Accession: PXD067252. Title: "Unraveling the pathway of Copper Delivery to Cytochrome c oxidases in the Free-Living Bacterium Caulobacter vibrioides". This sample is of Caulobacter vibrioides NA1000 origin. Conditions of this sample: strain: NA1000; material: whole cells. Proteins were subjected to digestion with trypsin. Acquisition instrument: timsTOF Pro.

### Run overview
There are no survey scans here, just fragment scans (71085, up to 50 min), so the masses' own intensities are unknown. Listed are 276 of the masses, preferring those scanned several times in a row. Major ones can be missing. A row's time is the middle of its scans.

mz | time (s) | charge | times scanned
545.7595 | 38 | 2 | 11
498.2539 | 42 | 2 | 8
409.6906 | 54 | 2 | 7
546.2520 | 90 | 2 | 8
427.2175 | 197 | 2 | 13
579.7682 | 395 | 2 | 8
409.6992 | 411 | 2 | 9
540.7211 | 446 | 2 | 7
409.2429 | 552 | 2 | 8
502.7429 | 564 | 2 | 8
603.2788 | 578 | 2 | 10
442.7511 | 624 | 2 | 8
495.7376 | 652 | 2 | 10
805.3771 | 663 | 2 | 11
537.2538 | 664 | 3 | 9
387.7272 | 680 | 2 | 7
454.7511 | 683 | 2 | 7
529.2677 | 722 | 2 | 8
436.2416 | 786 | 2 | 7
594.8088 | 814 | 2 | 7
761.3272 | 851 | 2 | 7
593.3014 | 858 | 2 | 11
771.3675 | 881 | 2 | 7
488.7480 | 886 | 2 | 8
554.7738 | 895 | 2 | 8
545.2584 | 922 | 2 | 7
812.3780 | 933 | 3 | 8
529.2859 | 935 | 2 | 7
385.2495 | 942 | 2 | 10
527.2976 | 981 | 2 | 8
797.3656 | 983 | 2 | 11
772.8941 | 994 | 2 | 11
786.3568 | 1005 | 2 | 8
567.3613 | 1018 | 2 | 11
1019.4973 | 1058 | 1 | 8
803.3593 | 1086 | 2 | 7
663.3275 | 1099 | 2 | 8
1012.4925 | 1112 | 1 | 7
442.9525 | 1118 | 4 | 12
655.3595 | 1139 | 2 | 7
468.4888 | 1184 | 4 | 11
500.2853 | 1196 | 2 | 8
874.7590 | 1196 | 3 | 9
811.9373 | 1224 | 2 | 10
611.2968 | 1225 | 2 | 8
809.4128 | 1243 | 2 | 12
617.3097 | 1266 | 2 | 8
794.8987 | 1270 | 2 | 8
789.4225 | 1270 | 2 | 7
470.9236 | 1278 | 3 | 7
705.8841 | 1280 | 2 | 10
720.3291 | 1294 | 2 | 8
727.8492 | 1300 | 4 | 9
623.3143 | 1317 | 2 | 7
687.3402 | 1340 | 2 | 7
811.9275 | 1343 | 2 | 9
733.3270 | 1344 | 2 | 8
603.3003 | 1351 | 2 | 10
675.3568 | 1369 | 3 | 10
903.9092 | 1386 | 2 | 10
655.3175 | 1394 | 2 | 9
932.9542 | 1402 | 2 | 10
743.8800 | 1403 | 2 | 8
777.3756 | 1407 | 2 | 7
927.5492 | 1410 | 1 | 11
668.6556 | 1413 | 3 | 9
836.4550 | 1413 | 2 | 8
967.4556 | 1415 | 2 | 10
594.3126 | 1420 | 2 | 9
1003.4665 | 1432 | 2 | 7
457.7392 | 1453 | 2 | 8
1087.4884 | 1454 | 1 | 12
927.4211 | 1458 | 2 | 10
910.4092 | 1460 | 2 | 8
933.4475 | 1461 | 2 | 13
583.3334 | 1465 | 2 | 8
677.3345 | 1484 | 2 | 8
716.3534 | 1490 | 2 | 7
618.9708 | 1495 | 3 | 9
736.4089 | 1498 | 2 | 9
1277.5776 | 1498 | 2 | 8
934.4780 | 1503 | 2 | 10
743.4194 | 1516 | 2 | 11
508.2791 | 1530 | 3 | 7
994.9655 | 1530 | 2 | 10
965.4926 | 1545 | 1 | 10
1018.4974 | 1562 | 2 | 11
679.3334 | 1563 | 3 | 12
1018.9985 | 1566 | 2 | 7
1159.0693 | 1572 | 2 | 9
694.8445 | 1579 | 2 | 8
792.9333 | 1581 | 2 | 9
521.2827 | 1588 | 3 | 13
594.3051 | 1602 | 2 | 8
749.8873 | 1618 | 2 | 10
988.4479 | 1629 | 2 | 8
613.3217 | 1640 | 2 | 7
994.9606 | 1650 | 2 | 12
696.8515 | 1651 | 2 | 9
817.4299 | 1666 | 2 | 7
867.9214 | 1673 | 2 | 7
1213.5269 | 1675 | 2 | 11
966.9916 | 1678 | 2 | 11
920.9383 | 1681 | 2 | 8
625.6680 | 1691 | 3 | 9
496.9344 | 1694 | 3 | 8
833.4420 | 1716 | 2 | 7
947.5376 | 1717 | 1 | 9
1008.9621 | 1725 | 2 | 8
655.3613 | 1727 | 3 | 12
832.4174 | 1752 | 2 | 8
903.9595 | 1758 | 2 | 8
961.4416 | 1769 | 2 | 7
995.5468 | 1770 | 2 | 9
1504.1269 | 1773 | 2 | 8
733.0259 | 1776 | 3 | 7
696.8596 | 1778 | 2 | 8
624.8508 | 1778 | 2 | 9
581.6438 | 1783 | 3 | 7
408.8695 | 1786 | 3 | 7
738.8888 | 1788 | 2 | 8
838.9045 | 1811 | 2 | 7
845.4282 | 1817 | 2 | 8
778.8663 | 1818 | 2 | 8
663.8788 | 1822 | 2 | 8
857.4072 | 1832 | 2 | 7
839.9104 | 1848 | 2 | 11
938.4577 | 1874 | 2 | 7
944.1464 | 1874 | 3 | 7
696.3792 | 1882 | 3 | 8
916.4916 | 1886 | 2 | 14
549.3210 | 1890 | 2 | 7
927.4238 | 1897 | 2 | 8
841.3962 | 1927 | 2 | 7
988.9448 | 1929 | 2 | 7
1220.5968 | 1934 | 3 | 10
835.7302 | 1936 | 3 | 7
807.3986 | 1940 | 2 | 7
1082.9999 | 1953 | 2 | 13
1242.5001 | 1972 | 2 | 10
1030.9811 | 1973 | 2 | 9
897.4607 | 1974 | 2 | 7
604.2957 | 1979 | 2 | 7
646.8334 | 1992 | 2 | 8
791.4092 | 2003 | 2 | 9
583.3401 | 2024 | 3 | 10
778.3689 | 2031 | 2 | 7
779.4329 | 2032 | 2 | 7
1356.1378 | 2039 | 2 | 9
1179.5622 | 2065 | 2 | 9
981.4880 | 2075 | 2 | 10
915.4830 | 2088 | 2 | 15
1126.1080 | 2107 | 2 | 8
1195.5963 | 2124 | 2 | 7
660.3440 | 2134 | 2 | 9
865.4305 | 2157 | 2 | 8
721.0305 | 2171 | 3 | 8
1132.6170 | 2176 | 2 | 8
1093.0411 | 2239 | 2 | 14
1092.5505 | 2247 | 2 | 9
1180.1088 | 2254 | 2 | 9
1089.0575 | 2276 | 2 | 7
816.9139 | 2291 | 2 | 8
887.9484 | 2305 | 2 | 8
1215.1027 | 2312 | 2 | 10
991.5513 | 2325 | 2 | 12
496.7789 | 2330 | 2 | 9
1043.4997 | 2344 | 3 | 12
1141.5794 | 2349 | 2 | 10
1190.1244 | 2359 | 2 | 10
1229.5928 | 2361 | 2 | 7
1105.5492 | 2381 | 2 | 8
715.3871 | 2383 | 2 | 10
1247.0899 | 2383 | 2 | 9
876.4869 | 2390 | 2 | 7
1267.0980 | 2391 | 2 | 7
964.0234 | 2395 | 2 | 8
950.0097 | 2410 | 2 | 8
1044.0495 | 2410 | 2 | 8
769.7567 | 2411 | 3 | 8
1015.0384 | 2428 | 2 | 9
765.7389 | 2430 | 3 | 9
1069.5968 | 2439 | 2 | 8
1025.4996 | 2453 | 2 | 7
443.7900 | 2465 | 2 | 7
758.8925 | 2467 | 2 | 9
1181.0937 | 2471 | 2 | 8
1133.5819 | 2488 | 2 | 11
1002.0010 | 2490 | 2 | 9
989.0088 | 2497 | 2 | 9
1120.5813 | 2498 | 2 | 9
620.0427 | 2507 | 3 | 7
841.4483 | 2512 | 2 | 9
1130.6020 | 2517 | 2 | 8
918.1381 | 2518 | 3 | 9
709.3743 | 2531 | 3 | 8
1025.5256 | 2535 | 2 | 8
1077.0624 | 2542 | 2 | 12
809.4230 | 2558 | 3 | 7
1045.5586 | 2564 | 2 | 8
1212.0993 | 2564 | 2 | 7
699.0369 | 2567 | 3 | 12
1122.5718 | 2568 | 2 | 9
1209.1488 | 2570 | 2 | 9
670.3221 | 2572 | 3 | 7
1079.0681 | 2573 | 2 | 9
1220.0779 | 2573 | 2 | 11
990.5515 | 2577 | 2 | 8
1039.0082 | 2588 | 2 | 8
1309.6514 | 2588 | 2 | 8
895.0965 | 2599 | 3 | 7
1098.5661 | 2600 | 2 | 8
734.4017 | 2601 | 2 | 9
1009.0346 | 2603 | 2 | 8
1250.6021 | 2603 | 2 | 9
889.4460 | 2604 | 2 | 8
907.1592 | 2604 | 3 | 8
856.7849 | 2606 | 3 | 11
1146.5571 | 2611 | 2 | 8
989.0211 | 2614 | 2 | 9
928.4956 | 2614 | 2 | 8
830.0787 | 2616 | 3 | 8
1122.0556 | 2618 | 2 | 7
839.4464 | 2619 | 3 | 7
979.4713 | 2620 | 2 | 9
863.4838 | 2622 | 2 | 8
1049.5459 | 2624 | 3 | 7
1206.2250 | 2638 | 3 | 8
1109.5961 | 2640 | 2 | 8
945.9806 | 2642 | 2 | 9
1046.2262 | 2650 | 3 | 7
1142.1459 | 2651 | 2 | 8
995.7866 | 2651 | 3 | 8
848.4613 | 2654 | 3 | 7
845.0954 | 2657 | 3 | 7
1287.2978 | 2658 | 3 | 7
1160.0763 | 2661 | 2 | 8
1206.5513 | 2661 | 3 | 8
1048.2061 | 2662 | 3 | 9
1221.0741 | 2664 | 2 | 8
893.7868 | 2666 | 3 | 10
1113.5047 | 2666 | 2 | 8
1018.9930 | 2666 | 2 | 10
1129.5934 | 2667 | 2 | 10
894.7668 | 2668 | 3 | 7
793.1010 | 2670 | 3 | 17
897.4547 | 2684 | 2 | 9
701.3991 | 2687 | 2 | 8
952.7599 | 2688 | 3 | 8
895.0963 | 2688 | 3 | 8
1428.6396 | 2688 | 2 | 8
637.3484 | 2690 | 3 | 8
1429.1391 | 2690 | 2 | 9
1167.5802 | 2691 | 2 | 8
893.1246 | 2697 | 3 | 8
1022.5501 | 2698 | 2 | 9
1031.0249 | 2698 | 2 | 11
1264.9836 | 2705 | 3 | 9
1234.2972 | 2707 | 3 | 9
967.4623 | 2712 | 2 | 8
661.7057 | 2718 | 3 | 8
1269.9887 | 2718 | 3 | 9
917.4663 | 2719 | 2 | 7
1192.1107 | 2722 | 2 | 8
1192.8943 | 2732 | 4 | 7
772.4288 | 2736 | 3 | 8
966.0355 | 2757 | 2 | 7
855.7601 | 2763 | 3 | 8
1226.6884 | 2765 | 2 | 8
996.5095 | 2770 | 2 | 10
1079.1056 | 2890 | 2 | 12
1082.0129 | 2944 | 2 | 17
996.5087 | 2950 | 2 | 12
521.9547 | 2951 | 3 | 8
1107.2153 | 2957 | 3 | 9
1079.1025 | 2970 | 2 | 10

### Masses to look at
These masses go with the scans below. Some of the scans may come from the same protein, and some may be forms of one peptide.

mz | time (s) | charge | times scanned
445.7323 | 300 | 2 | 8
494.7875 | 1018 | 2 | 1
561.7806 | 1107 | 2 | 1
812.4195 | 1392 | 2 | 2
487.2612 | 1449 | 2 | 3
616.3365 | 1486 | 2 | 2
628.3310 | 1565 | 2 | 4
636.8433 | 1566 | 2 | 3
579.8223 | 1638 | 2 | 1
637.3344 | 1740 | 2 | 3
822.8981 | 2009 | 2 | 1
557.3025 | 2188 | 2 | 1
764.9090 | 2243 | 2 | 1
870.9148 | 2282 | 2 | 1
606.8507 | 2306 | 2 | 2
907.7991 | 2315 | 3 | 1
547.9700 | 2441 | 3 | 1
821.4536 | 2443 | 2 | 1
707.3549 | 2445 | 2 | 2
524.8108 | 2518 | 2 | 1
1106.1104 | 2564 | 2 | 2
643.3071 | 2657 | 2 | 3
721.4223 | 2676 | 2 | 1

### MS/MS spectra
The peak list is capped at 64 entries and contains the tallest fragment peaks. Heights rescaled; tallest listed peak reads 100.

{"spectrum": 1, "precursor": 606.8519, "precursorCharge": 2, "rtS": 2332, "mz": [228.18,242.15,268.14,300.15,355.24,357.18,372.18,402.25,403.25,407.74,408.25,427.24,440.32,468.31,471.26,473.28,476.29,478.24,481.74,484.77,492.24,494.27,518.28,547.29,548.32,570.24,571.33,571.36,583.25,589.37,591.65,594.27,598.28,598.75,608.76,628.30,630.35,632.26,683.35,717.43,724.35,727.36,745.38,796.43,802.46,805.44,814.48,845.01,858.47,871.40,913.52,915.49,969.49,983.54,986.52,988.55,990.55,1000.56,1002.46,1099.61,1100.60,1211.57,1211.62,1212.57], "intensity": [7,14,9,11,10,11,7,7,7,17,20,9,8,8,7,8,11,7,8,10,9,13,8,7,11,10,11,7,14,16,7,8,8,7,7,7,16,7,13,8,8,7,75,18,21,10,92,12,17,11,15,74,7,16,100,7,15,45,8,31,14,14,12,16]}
Potential peptides: {"LLAGLDLDVQR": "99%"}
From: TonB-dependent outer membrane receptor (CCNA_02792, A0A0H3CBJ1)
Peak annotations: 402.25 = y3 +VQR, 630.35 = y5 +LD, 745.38 = y6 +D, 858.47 = y7 +L, 915.49 = y8 +G, 986.52 = y9 +A, 1099.61 = y10 +L, 355.24 = b4, 468.31 = b5 +L, 969.49 = y9-NH3, 484.77 = y9-H2O++, 440.32 = a5, 242.15 = int LAG, 357.18 = int AGLD

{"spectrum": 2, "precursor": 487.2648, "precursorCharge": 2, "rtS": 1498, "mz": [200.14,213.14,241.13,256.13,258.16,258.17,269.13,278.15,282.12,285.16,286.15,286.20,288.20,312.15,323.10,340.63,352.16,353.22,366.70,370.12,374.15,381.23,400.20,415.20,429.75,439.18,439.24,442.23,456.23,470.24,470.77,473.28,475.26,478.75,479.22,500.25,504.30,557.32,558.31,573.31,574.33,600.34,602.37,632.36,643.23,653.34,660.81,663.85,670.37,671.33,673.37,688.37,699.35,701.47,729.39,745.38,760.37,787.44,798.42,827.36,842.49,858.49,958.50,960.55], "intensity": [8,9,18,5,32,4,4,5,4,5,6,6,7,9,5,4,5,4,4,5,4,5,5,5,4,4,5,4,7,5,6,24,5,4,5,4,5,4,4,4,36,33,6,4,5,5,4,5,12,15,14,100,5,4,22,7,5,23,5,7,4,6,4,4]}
Potential peptides: {"WVNTGQLR": "99%"}
From: TonB-dependent outer membrane receptor (CCNA_02792, A0A0H3CBJ1)
Peak annotations: 288.20 = y2 +LR, 473.28 = y4 +GQ, 574.33 = y5 +T, 688.37 = y6 +N, 787.44 = y7 +V, 286.15 = b2 +WV, 400.20 = b3 +N, 670.37 = y6-H2O, 671.33 = y6-NH3, 258.16 = a2, 478.75 = prec-NH3++

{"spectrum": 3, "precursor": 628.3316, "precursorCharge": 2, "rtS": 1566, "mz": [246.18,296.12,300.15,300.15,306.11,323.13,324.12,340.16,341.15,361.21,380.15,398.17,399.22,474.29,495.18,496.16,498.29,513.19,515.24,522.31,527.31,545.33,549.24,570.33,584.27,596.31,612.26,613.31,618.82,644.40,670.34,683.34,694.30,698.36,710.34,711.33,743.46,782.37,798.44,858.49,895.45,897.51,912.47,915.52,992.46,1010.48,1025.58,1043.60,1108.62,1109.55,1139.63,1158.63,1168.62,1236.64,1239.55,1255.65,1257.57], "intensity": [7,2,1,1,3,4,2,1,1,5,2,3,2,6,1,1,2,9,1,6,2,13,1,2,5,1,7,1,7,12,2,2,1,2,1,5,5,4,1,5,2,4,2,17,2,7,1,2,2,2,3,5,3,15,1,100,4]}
Potential peptides: {"N[Ammonia-loss]DKGDVVALDVK": "90%"}
From: Co-chaperonin GroES (groES, B8H164)
Peak annotations: 246.18 = y2 +VK, 361.21 = y3 +D, 474.29 = y4 +L, 545.33 = y5 +A, 644.40 = y6 +V, 743.46 = y7 +V, 858.49 = y8 +D, 915.52 = y9 +G, 1043.60 = y10 +K, 522.31 = y10++, 1158.63 = y11 +D, 341.15 = b3 +N[Ammonia-loss]DK, 398.17 = b4 +G, 513.19 = b5 +D, 612.26 = b6 +V, 711.33 = b7 +V, 782.37 = b8 +A, 895.45 = b9 +L, 1010.48 = b10 +D, 1109.55 = b11 +V, 527.31 = y5-H2O, 897.51 = y9-H2O, 1025.58 = y10-H2O, 323.13 = b3-H2O, 324.12 = b3-NH3, 380.15 = b4-H2O, 495.18 = b5-H2O, 496.16 = b5-NH3, 694.30 = b7-NH3, 992.46 = b10-H2O, 584.27 = a6, 683.34 = a7, 1255.65 = prec, 300.15 = int ALD, 399.22 = int VALD

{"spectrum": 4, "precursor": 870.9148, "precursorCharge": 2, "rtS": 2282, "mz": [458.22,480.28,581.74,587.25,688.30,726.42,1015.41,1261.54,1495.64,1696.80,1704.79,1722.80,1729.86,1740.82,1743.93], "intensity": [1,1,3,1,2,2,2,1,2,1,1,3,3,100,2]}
Potential peptides: {"WRDETPDDFVFSVK": "90%"}
From: DUF72 domain-containing protein (CCNA_03207, A0A0H3CBQ6)
Peak annotations: 480.28 = y4, 726.42 = y6 +FV, 458.22 = b3 +WRD, 587.25 = b4 +E, 688.30 = b5 +T, 1015.41 = b8 +PDD, 581.74 = b9++ +F, 1261.54 = b10 +V, 1495.64 = b12 +FS, 1740.82 = prec

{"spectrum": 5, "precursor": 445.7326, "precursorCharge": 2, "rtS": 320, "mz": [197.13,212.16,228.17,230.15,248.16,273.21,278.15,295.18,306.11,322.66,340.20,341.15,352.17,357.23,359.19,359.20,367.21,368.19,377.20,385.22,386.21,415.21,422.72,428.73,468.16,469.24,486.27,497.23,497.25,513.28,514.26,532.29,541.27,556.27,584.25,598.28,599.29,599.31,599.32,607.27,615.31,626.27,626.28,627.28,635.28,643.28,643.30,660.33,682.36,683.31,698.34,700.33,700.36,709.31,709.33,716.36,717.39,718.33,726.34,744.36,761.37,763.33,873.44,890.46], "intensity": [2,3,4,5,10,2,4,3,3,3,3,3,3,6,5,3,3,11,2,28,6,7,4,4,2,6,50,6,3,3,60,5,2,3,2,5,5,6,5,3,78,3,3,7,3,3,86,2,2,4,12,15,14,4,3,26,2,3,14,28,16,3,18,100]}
Potential peptides: {"RVEEETK": "99%"}
From: Co-chaperonin GroES (groES, B8H164)
Peak annotations: 248.16 = y2 +TK, 377.20 = y3 +E, 635.28 = y5 +EE, 385.22 = b3 +RVE, 514.26 = b4 +E, 643.30 = b5 +E, 744.36 = b6 +T, 230.15 = y2-H2O, 359.20 = y3-H2O, 716.36 = y6-H2O, 367.21 = b3-H2O, 368.19 = b3-NH3, 497.23 = b4-NH3, 626.28 = b5-NH3, 726.34 = b6-H2O, 357.23 = a3, 486.27 = a4, 615.31 = a5, 890.46 = prec

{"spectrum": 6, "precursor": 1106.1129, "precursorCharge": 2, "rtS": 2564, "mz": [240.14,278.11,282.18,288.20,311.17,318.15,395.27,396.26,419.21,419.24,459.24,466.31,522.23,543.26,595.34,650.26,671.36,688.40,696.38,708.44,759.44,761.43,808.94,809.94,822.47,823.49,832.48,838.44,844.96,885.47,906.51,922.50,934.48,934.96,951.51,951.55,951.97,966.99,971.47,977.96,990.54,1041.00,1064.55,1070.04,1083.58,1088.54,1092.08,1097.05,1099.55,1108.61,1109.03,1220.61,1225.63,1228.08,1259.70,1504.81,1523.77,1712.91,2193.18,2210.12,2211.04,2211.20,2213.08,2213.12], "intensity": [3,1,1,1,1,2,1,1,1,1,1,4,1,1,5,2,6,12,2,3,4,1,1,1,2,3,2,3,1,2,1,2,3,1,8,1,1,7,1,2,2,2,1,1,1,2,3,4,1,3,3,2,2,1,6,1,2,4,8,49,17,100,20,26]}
Potential peptides: {"APALIELNEPQIYAPTTLTR": "90%"}
From: TonB-dependent outer membrane receptor (CCNA_02792, A0A0H3CBJ1)
Peak annotations: 688.40 = y6, 759.44 = y7 +A, 922.50 = y8 +Y, 808.94 = y14++, 240.14 = b3 +APA, 466.31 = b5 +LI, 595.34 = b6 +E, 708.44 = b7 +L, 822.47 = b8 +N, 951.51 = b9 +E, 934.48 = b9-NH3, 2211.20 = prec

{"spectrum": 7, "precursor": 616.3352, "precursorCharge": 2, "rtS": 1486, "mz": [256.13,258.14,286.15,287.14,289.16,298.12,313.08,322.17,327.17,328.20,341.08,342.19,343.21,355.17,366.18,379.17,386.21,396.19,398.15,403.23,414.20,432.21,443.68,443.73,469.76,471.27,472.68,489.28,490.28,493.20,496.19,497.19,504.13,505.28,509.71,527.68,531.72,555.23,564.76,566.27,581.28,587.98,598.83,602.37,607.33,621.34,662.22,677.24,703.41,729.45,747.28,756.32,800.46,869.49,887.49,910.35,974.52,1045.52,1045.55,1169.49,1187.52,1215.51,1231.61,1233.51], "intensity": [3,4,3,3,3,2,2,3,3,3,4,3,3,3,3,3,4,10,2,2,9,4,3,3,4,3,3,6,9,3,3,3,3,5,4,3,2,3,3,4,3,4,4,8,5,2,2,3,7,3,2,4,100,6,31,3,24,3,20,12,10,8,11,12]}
Potential peptides: {"SVASSPTLTVNR": "99%"}
From: TonB-dependent outer membrane receptor (CCNA_02792, A0A0H3CBJ1)
Peak annotations: 289.16 = y2 +NR, 489.28 = y4 +TV, 602.37 = y5 +L, 703.41 = y6 +T, 800.46 = y7 +P, 887.49 = y8 +S, 974.52 = y9 +S, 1045.55 = y10 +A, 258.14 = b3 +SVA, 432.21 = b5 +SS, 471.27 = y4-H2O, 343.21 = y6-H2O++, 869.49 = y8-H2O, 327.17 = b4-H2O, 414.20 = b5-H2O, 607.33 = prec-H2O++

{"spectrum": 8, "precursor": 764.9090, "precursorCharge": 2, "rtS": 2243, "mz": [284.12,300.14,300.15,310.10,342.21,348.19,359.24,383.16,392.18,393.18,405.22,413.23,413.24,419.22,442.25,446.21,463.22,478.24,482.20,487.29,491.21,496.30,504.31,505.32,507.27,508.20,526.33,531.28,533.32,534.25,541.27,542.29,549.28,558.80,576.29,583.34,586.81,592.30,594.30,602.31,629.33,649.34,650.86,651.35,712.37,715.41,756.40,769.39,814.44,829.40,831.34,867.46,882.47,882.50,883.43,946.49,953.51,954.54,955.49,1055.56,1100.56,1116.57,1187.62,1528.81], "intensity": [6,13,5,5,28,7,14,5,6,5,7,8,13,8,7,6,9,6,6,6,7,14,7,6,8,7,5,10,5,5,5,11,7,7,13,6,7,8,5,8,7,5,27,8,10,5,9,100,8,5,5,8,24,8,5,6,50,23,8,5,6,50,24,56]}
Potential peptides: {"LDIAYALGESHALR": "99%"}
From: TIGR02301 family protein (CCNA_03486, A0A0H3CF25)
Peak annotations: 359.24 = y3 +ALR, 496.30 = y4 +H, 583.34 = y5 +S, 712.37 = y6 +E, 769.39 = y7 +G, 882.47 = y8 +L, 953.51 = y9 +A, 1116.57 = y10 +Y, 558.80 = y10++, 1187.62 = y11 +A, 594.30 = y11++, 650.86 = y12++ +I, 342.21 = b3 +LDI, 413.24 = b4 +A, 576.29 = b5 +Y, 946.49 = b9, 629.33 = b6-H2O, 756.40 = prec-NH3++, 1528.81 = prec, 300.15 = int DIA, 463.22 = int DIAY

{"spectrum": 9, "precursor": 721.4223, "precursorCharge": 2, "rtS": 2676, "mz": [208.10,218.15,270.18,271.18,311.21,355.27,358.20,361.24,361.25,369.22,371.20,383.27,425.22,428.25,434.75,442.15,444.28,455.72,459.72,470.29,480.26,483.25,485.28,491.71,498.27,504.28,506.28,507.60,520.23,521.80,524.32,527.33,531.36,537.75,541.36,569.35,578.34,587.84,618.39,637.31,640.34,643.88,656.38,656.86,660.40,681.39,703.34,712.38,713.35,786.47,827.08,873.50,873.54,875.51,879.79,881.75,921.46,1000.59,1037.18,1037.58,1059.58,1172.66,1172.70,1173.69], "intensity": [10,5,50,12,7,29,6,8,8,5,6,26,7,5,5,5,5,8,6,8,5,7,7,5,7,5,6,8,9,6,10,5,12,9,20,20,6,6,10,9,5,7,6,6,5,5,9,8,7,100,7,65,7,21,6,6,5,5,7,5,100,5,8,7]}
Potential peptides: {"VGLIWSPASGLTLK": "99%"}
From: TonB-dependent outer membrane receptor (CCNA_02792, A0A0H3CBJ1)
Peak annotations: 361.25 = y3 +TLK, 531.36 = y5 +GL, 618.39 = y6 +S, 786.47 = y8 +PA, 873.50 = y9 +S, 1059.58 = y10 +W, 1172.66 = y11 +I, 270.18 = b3 +VGL, 383.27 = b4 +I, 569.35 = b5 +W, 656.38 = b6 +S, 428.25 = y9-H2O++, 578.34 = y11-NH3++

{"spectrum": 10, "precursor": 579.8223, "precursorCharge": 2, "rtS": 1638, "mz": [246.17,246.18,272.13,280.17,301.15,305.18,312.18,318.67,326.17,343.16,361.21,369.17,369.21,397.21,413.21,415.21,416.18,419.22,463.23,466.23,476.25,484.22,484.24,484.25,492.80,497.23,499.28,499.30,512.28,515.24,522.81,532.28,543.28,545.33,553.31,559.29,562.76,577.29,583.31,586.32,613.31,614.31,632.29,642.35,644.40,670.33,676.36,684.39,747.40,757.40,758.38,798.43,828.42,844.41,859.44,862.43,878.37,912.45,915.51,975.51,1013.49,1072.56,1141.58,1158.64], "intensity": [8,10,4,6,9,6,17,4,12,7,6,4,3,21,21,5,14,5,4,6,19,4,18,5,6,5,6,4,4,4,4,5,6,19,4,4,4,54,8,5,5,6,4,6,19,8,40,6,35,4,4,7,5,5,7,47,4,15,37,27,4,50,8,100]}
Relative to scan 3, the neutral mass is about 97.02 Da lighter. Recurring here: scan 3's y2, y3, y5, y6 and y9. Shifted by that mass: that scan's b4 to 301.15 (b3 here), b5 to 416.18 (b4 here), b6 to 515.24 (b5 here), b7 to 614.31 (b6 here), b9 to 798.43 (b8 here).
Potential peptides: {"DKGDVVALDVK": "99%"}
From: Co-chaperonin GroES (groES, B8H164)
Peak annotations: 246.18 = y2 +VK, 361.21 = y3 +D, 545.33 = y5 +AL, 644.40 = y6 +V, 915.51 = y9 +GDV, 301.15 = b3 +DKG, 416.18 = b4 +D, 515.24 = b5 +V, 614.31 = b6 +V, 798.43 = b8 +AL, 497.23 = b5-H2O, 586.32 = a6

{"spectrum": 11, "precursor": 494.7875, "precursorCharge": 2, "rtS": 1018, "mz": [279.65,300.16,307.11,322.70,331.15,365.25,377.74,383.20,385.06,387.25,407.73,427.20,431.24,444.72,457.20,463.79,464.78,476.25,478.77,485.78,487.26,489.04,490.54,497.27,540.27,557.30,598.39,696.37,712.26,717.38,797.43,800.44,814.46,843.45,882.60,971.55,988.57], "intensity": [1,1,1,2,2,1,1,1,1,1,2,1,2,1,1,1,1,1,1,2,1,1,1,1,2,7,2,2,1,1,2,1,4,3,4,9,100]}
Potential peptides: {"KFRPLGDR": "90%"}
From: Co-chaperonin GroES (groES, B8H164)
Peak annotations: 557.30 = y5, 814.46 = b7, 407.73 = b7++, 540.27 = y5-NH3, 696.37 = y6-NH3, 843.45 = y7-NH3, 797.43 = b7-NH3, 485.78 = prec-H2O++, 988.57 = prec

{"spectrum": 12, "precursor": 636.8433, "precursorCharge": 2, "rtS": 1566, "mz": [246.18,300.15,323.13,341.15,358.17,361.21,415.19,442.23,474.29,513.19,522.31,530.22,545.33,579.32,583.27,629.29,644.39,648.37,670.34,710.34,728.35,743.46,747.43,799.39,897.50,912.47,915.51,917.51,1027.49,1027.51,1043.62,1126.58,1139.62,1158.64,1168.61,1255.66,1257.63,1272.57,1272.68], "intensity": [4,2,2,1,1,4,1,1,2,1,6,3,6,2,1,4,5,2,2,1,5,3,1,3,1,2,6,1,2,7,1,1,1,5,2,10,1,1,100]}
Against scan 3, the neutral mass is about 17.02 Da heavier. Recurring here: scan 3's y4, y5, y6, y7, y9, y10, y10++ and y11. Moved by the same mass: that scan's b3 to 358.17, b4 to 415.19, b5 to 530.22, b6 to 629.29, b7 to 728.35.
Potential peptides: {"NDKGDVVALDVK": "99%"}
From: Co-chaperonin GroES (groES, B8H164)
Peak annotations: 246.18 = y2 +VK, 361.21 = y3 +D, 474.29 = y4 +L, 545.33 = y5 +A, 644.39 = y6 +V, 743.46 = y7 +V, 915.51 = y9 +GD, 1043.62 = y10 +K, 522.31 = y10++, 1158.64 = y11 +D, 358.17 = b3 +NDK, 415.19 = b4 +G, 530.22 = b5 +D, 629.29 = b6 +V, 728.35 = b7 +V, 799.39 = b8 +A, 912.47 = b9 +L, 1027.51 = b10 +D, 1126.58 = b11 +V, 897.50 = y9-H2O, 341.15 = b3-NH3, 513.19 = b5-NH3, 710.34 = b7-H2O, 1272.68 = prec, 300.15 = int ALD

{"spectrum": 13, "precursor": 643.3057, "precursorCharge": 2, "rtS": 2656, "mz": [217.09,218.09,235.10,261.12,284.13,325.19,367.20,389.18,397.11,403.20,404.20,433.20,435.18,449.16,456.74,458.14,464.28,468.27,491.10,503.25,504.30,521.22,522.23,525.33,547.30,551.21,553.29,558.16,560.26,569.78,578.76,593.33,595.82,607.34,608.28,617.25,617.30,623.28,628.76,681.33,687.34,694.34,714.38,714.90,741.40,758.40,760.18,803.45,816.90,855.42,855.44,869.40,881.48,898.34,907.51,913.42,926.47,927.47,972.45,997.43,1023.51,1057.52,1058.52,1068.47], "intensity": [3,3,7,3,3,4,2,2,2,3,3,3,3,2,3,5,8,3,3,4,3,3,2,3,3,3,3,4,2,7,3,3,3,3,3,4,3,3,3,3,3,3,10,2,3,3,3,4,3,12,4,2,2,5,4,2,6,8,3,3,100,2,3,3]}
Potential peptides: {"FDPADFEGFLK": "99%"}
From: DUF72 domain-containing protein (CCNA_03207, A0A0H3CBQ6)
Peak annotations: 464.28 = y4, 593.33 = y5 +E, 855.42 = y7 +DF, 926.47 = y8 +A, 1023.51 = y9 +P, 569.78 = y10++ +D, 503.25 = y9-H2O++, 235.10 = a2, 617.25 = int PADFEG

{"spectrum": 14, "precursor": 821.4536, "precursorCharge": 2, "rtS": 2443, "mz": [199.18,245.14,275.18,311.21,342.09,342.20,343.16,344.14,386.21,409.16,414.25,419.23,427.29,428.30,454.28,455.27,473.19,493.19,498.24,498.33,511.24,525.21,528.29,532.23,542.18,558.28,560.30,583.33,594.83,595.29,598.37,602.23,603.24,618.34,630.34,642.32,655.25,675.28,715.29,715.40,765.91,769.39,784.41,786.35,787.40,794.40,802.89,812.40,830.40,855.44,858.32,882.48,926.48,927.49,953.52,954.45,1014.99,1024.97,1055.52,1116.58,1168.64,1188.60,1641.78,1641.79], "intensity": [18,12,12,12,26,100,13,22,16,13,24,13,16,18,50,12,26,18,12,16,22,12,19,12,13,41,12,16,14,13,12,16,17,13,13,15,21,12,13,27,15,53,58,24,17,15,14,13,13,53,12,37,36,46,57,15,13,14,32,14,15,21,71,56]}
Compared with scan 8, the neutral mass is about 113.09 Da heavier. The peaks in common include that scan's y5, y7, y8, y9 and y10.
Potential peptides: {"LLDIAYALGESHALR": "90%"}
From: TIGR02301 family protein (CCNA_03486, A0A0H3CF25)
Peak annotations: 583.33 = y5, 769.39 = y7 +GE, 882.48 = y8 +L, 953.52 = y9 +A, 1116.58 = y10 +Y, 342.20 = b3 +LLD

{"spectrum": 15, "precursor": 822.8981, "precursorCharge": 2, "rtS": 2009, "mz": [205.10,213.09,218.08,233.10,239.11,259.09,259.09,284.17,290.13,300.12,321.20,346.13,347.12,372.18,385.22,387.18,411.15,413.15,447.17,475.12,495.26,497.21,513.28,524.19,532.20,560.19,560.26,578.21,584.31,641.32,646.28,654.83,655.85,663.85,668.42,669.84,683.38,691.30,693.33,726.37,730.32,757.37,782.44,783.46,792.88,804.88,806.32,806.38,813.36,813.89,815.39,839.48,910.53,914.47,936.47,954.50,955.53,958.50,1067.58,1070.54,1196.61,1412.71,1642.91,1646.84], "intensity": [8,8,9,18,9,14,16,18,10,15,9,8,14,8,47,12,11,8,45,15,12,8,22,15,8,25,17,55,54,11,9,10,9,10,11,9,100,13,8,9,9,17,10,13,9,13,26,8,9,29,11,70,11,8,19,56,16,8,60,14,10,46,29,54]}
Potential peptides: {"MTSEELDGVVAQTHK": "99%"}
From: DUF72 domain-containing protein (CCNA_03207, A0A0H3CBQ6)
Peak annotations: 284.17 = y2 +HK, 385.22 = y3 +T, 513.28 = y4 +Q, 584.31 = y5 +A, 683.38 = y6 +V, 782.44 = y7 +V, 839.48 = y8 +G, 954.50 = y9 +D, 1067.58 = y10 +L, 1196.61 = y11 +E, 1412.71 = y13 +SE, 757.37 = y14++ +T, 233.10 = b2 +MT, 578.21 = b5 +SEE, 691.30 = b6 +L, 806.32 = b7 +D, 495.26 = y4-H2O, 654.83 = y12-NH3++, 560.19 = b5-H2O, 205.10 = a2, 813.89 = prec-H2O++, 239.11 = int TH, 259.09 = int EE, 346.13 = int SEE, 372.18 = int EEL, 447.17 = int TSEE

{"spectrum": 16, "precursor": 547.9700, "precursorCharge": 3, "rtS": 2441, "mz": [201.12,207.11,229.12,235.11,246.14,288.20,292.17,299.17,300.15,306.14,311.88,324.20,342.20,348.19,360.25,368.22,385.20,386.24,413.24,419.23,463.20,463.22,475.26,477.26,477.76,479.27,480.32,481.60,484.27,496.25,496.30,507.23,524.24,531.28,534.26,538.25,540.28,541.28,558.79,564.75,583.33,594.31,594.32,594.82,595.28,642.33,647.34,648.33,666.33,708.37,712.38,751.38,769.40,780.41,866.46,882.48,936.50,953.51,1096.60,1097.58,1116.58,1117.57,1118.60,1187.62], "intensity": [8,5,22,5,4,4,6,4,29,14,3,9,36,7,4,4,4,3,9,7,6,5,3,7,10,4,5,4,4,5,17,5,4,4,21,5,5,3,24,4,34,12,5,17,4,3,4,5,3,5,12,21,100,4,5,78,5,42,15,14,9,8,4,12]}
Same neutral mass as scan 14, in a different charge state and at about the same time. Shared peaks include that scan's b3, y5, y7, y8, y9 and y10.
Potential peptides: {"LLDIAYALGESHALR": "99%"}
From: TIGR02301 family protein (CCNA_03486, A0A0H3CF25)
Peak annotations: 288.20 = y2 +LR, 496.30 = y4 +HA, 583.33 = y5 +S, 292.17 = y5++, 712.38 = y6 +E, 769.40 = y7 +G, 385.20 = y7++, 882.48 = y8 +L, 953.51 = y9 +A, 477.26 = y9++, 1116.58 = y10 +Y, 558.79 = y10++, 1187.62 = y11 +A, 594.31 = y11++, 708.37 = y13++ +DI, 342.20 = b3 +LLD, 642.33 = b12++, 479.27 = y4-NH3, 751.38 = y7-H2O, 936.50 = y9-NH3, 324.20 = b3-H2O, 201.12 = int LD-CO, 207.11 = int AY-CO, 229.12 = int LD, 235.11 = int AY, 300.15 = int DIA, 306.14 = int AYA, 348.19 = int IAY, 413.24 = int LDIA, 419.23 = int IAYA, 463.22 = int DIAY

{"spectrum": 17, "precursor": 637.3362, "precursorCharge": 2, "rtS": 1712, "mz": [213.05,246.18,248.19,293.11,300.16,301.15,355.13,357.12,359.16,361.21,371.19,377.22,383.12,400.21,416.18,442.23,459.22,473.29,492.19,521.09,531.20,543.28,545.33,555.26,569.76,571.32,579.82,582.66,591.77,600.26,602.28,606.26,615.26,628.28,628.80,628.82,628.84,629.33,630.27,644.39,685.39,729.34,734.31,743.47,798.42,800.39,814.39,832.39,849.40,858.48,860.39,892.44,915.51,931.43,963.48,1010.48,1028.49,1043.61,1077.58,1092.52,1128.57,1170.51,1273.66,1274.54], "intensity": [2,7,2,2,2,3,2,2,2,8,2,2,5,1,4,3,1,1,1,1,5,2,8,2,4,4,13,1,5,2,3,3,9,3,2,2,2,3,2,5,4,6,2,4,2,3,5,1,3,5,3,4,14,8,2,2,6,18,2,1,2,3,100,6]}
Against scan 12, the neutral mass is about 0.99 Da heavier. Shared peaks include scan 12's y2, y3, y5, y6, y7, y9 and y10. Shifted by that mass: that scan's b3 to 359.16, b4 to 416.18, b5 to 531.20, b6 to 630.27, b7 to 729.34.
Potential peptides: {"N[Deamidated]DKGDVVALDVK": "99%"}
From: Co-chaperonin GroES (groES, B8H164)
Peak annotations: 246.18 = y2 +VK, 361.21 = y3 +D, 545.33 = y5 +AL, 644.39 = y6 +V, 743.47 = y7 +V, 858.48 = y8 +D, 915.51 = y9 +G, 1043.61 = y10 +K, 579.82 = y11++ +D, 359.16 = b3 +N[Deamidated]DK, 416.18 = b4 +G, 531.20 = b5 +D, 630.27 = b6 +V, 729.34 = b7 +V, 800.39 = b8 +A, 1028.49 = b10 +LD, 213.05 = b2-H2O, 1010.48 = b10-H2O, 628.82 = prec-NH3++, 1273.66 = prec, 300.16 = int ALD, 301.15 = int DKG, 371.19 = int GDVV

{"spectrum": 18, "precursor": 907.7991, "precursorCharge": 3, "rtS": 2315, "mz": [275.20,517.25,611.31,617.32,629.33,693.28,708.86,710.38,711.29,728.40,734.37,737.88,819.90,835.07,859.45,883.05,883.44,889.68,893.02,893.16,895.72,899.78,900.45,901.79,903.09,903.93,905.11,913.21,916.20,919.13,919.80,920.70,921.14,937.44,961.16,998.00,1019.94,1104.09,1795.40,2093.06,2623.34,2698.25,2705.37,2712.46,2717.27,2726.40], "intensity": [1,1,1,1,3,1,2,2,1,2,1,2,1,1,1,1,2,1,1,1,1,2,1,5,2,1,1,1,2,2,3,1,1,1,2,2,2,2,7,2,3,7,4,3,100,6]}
Potential peptides: {"NGKDTIVMILYGGNQDLRPETATSK": "60%", "another sequence or form": "40%"}
From: TonB-dependent outer membrane receptor (CCNA_02792, A0A0H3CBJ1), if the peptide is right
Peak annotations: 708.86 = y13++, 2093.06 = y19, 629.33 = b6, 728.40 = b7 +V, 859.45 = b8 +M, 611.31 = b6-H2O, 710.38 = b7-H2O, 901.79 = prec-H2O+++

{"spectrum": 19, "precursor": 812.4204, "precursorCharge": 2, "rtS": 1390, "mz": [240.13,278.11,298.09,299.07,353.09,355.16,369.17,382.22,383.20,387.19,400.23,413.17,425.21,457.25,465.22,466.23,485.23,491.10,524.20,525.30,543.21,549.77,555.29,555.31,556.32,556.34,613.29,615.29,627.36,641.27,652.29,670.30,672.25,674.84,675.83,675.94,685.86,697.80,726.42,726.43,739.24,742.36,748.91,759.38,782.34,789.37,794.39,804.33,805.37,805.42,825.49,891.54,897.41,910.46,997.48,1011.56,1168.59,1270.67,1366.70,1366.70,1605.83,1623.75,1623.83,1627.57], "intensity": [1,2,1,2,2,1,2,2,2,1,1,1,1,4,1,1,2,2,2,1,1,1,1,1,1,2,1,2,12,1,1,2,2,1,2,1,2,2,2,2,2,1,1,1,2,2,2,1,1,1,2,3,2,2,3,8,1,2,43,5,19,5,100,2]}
Potential peptides: {"EKPQ[Deamidated]EGEVVAVGPGAR": "98%"}
From: Co-chaperonin GroES (groES, B8H164)
Peak annotations: 400.23 = y4, 457.25 = y5 +G, 556.32 = y6 +V, 627.36 = y7 +A, 726.42 = y8 +V, 825.49 = y9 +V, 1011.56 = y11 +GE, 1366.70 = y14 +PQ[Deamidated]E, 613.29 = b5, 670.30 = b6 +G, 997.48 = b9 +EVV, 383.20 = y4-NH3, 674.84 = y14-H2O++, 240.13 = b2-H2O, 466.23 = b4-H2O, 652.29 = b6-H2O, 1623.83 = prec, 413.17 = int PQ[Deamidated]EG

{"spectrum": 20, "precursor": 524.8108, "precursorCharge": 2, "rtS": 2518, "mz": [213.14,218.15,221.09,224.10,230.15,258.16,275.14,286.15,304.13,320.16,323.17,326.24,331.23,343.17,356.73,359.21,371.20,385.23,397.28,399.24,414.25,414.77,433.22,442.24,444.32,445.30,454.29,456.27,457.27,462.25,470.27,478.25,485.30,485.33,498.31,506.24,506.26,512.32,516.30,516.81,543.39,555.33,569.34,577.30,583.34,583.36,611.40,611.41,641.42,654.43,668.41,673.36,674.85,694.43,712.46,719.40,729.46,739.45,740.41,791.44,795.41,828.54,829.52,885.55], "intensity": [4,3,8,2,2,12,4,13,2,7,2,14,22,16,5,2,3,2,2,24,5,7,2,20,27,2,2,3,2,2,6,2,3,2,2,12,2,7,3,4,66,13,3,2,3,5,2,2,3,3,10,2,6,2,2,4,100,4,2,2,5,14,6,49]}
Potential peptides: {"YGVWVILAK": "99%"}
From: Conserved hypothetical membrane protein (CCNA_02278, A0A0H3CAA0)
Peak annotations: 218.15 = y2 +AK, 331.23 = y3 +L, 444.32 = y4 +I, 543.39 = y5 +V, 729.46 = y6 +W, 828.54 = y7 +V, 414.77 = y7++, 885.55 = y8 +G, 221.09 = b2 +YG, 320.16 = b3 +V, 506.24 = b4 +W, 356.73 = y6-NH3++, 478.25 = a4, 516.30 = prec-NH3++, 258.16 = int VW-CO, 286.15 = int VW, 326.24 = int VIL, 343.17 = int GVW, 385.23 = int VWV, 397.28 = int VILA, 399.24 = int WVI, 442.24 = int GVWV, 498.31 = int VWVI, 512.32 = int WVIL

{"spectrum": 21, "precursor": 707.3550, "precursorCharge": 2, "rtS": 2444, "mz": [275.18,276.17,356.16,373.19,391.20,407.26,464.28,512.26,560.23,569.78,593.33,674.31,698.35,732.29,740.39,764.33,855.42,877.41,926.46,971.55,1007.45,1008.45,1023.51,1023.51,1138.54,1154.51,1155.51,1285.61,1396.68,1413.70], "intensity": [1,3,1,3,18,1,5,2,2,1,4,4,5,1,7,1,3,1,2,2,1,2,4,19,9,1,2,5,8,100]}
Compared with scan 13, this peptide measures about 128.10 Da heavier. Recurring here: that scan's y4, y5, y7, y8 and y9.
Potential peptides: {"KFDPADFEGFLK": "99%"}
From: DUF72 domain-containing protein (CCNA_03207, A0A0H3CBQ6)
Peak annotations: 407.26 = y3 +FLK, 464.28 = y4 +G, 593.33 = y5 +E, 740.39 = y6 +F, 855.42 = y7 +D, 926.46 = y8 +A, 1023.51 = y9 +P, 512.26 = y9++, 1138.54 = y10 +D, 1285.61 = y11 +F, 276.17 = b2 +KF, 391.20 = b3 +D, 674.31 = b6 +PAD, 1007.45 = b9 +FEG, 1154.51 = b10 +F, 373.19 = b3-H2O, 698.35 = prec-H2O++, 1413.70 = prec, 560.23 = int PADFE, 1008.45 = b9 iso1, 1155.51 = b10 iso1

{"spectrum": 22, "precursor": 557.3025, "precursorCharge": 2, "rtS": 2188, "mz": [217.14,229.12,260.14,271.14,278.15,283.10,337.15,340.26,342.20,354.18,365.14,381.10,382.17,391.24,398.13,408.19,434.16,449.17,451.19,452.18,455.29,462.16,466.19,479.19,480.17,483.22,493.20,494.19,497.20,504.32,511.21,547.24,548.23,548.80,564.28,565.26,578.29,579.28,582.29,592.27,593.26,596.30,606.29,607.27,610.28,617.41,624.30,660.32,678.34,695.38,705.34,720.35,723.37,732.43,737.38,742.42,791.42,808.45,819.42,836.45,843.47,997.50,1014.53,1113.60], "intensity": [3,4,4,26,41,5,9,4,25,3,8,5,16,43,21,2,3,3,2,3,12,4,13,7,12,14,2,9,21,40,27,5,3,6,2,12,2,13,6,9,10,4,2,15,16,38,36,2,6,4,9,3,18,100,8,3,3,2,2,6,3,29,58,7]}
Potential peptides: {"VD[Dehydrated]GQDLLIMK": "85%", "another sequence or form": "15%"}
From: Co-chaperonin GroES (groES, B8H164)
Peak annotations: 278.15 = y2 +MK, 391.24 = y3 +I, 504.32 = y4 +L, 617.41 = y5 +L, 732.43 = y6 +D, 1014.53 = y9 +D[Dehydrated]GQ, 382.17 = b4, 497.20 = b5 +D, 610.28 = b6 +L, 723.37 = b7 +L, 836.45 = b8 +I, 260.14 = y2-H2O, 843.47 = y7-NH3, 997.50 = y9-NH3, 365.14 = b4-NH3, 479.19 = b5-H2O, 480.17 = b5-NH3, 592.27 = b6-H2O, 593.26 = b6-NH3, 819.42 = b8-NH3, 354.18 = a4, 582.29 = a6, 695.38 = a7, 808.45 = a8, 1113.60 = prec, 229.12 = int DL, 283.10 = int D[Dehydrated]GQ, 340.26 = int LLI, 342.20 = int DLL, 398.13 = int D[Dehydrated]GQD, 455.29 = int DLLI

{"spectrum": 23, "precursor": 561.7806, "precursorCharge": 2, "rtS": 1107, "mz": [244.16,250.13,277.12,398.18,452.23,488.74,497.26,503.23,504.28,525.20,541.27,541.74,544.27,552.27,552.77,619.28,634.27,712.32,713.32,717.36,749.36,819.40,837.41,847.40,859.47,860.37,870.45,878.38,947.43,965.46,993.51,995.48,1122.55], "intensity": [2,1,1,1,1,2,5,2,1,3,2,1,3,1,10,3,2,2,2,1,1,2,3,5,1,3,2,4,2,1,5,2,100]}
Potential peptides: {"ERFEGVETR": "99%"}
From: TonB-dependent outer membrane receptor (CCNA_02792, A0A0H3CBJ1)
Peak annotations: 837.41 = y7, 993.51 = y8 +R, 497.26 = y8++, 619.28 = b5, 847.40 = b7 +VE, 544.27 = y5-NH3, 819.40 = y7-H2O, 488.74 = y8-NH3++, 552.77 = prec-H2O++, 1122.55 = prec

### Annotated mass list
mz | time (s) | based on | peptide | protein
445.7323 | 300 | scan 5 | RVEEETK | groES
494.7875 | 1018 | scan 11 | KFRPLGDR | groES
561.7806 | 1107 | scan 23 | ERFEGVETR | TonB-dependent outer membrane receptor (A0A0H3CBJ1)
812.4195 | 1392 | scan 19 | EKPQ[Deamidated]EGEVVAVGPGAR | groES
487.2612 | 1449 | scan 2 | WVNTGQLR | TonB-dependent outer membrane receptor (A0A0H3CBJ1)
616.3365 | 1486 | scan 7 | SVASSPTLTVNR | TonB-dependent outer membrane receptor (A0A0H3CBJ1)
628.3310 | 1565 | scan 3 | N[Ammonia-loss]DKGDVVALDVK | groES
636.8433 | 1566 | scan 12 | NDKGDVVALDVK | groES
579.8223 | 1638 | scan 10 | DKGDVVALDVK | groES
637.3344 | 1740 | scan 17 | N[Deamidated]DKGDVVALDVK | groES
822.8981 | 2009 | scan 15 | MTSEELDGVVAQTHK | DUF72 domain-containing protein (A0A0H3CBQ6)
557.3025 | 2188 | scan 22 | VD[Dehydrated]GQDLLIMK | groES
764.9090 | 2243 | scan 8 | LDIAYALGESHALR | TIGR02301 family protein (A0A0H3CF25)
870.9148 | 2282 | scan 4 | WRDETPDDFVFSVK | DUF72 domain-containing protein (A0A0H3CBQ6)
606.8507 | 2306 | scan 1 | LLAGLDLDVQR | TonB-dependent outer membrane receptor (A0A0H3CBJ1)
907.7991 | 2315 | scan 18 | NGKDTIVMILYGGNQDLRPETATSK (uncertain) | TonB-dependent outer membrane receptor (A0A0H3CBJ1), if the peptide is right
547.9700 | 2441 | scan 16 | LLDIAYALGESHALR | TIGR02301 family protein (A0A0H3CF25)
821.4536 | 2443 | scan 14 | LLDIAYALGESHALR | TIGR02301 family protein (A0A0H3CF25)
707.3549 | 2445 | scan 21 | KFDPADFEGFLK | DUF72 domain-containing protein (A0A0H3CBQ6)
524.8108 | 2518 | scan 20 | YGVWVILAK | Conserved hypothetical membrane protein (A0A0H3CAA0)
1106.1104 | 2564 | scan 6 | APALIELNEPQIYAPTTLTR | TonB-dependent outer membrane receptor (A0A0H3CBJ1)
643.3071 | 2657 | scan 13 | FDPADFEGFLK | DUF72 domain-containing protein (A0A0H3CBQ6)
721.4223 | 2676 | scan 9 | VGLIWSPASGLTLK | TonB-dependent outer membrane receptor (A0A0H3CBJ1)

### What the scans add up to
- Scans 1, 2, 6, 7, 9 and 23: 6 peptides of TonB-dependent outer membrane receptor (CCNA_02792, A0A0H3CBJ1). These scans cover residues 106-116, 303-311, 466-477, 708-721, 730-749 and 867-874 of its 1028 residues. Scan 18 may belong here too.
- Scans 3, 5, 10, 11, 12, 17, 19 and 22: 6 peptides of Co-chaperonin GroES (groES, B8H164). These scans cover residues 2-9, 14-20, 33-60 and 77-86 of its 96 residues.
- Scans 4, 13, 15 and 21: 4 peptides of DUF72 domain-containing protein (CCNA_03207, A0A0H3CBQ6). These scans cover residues 85-98, 143-154 and 229-243 of its 275 residues.
- Scans 8, 14 and 16: 2 peptides of TIGR02301 family protein (CCNA_03486, A0A0H3CF25). These scans cover residues 32-46 of its 142 residues.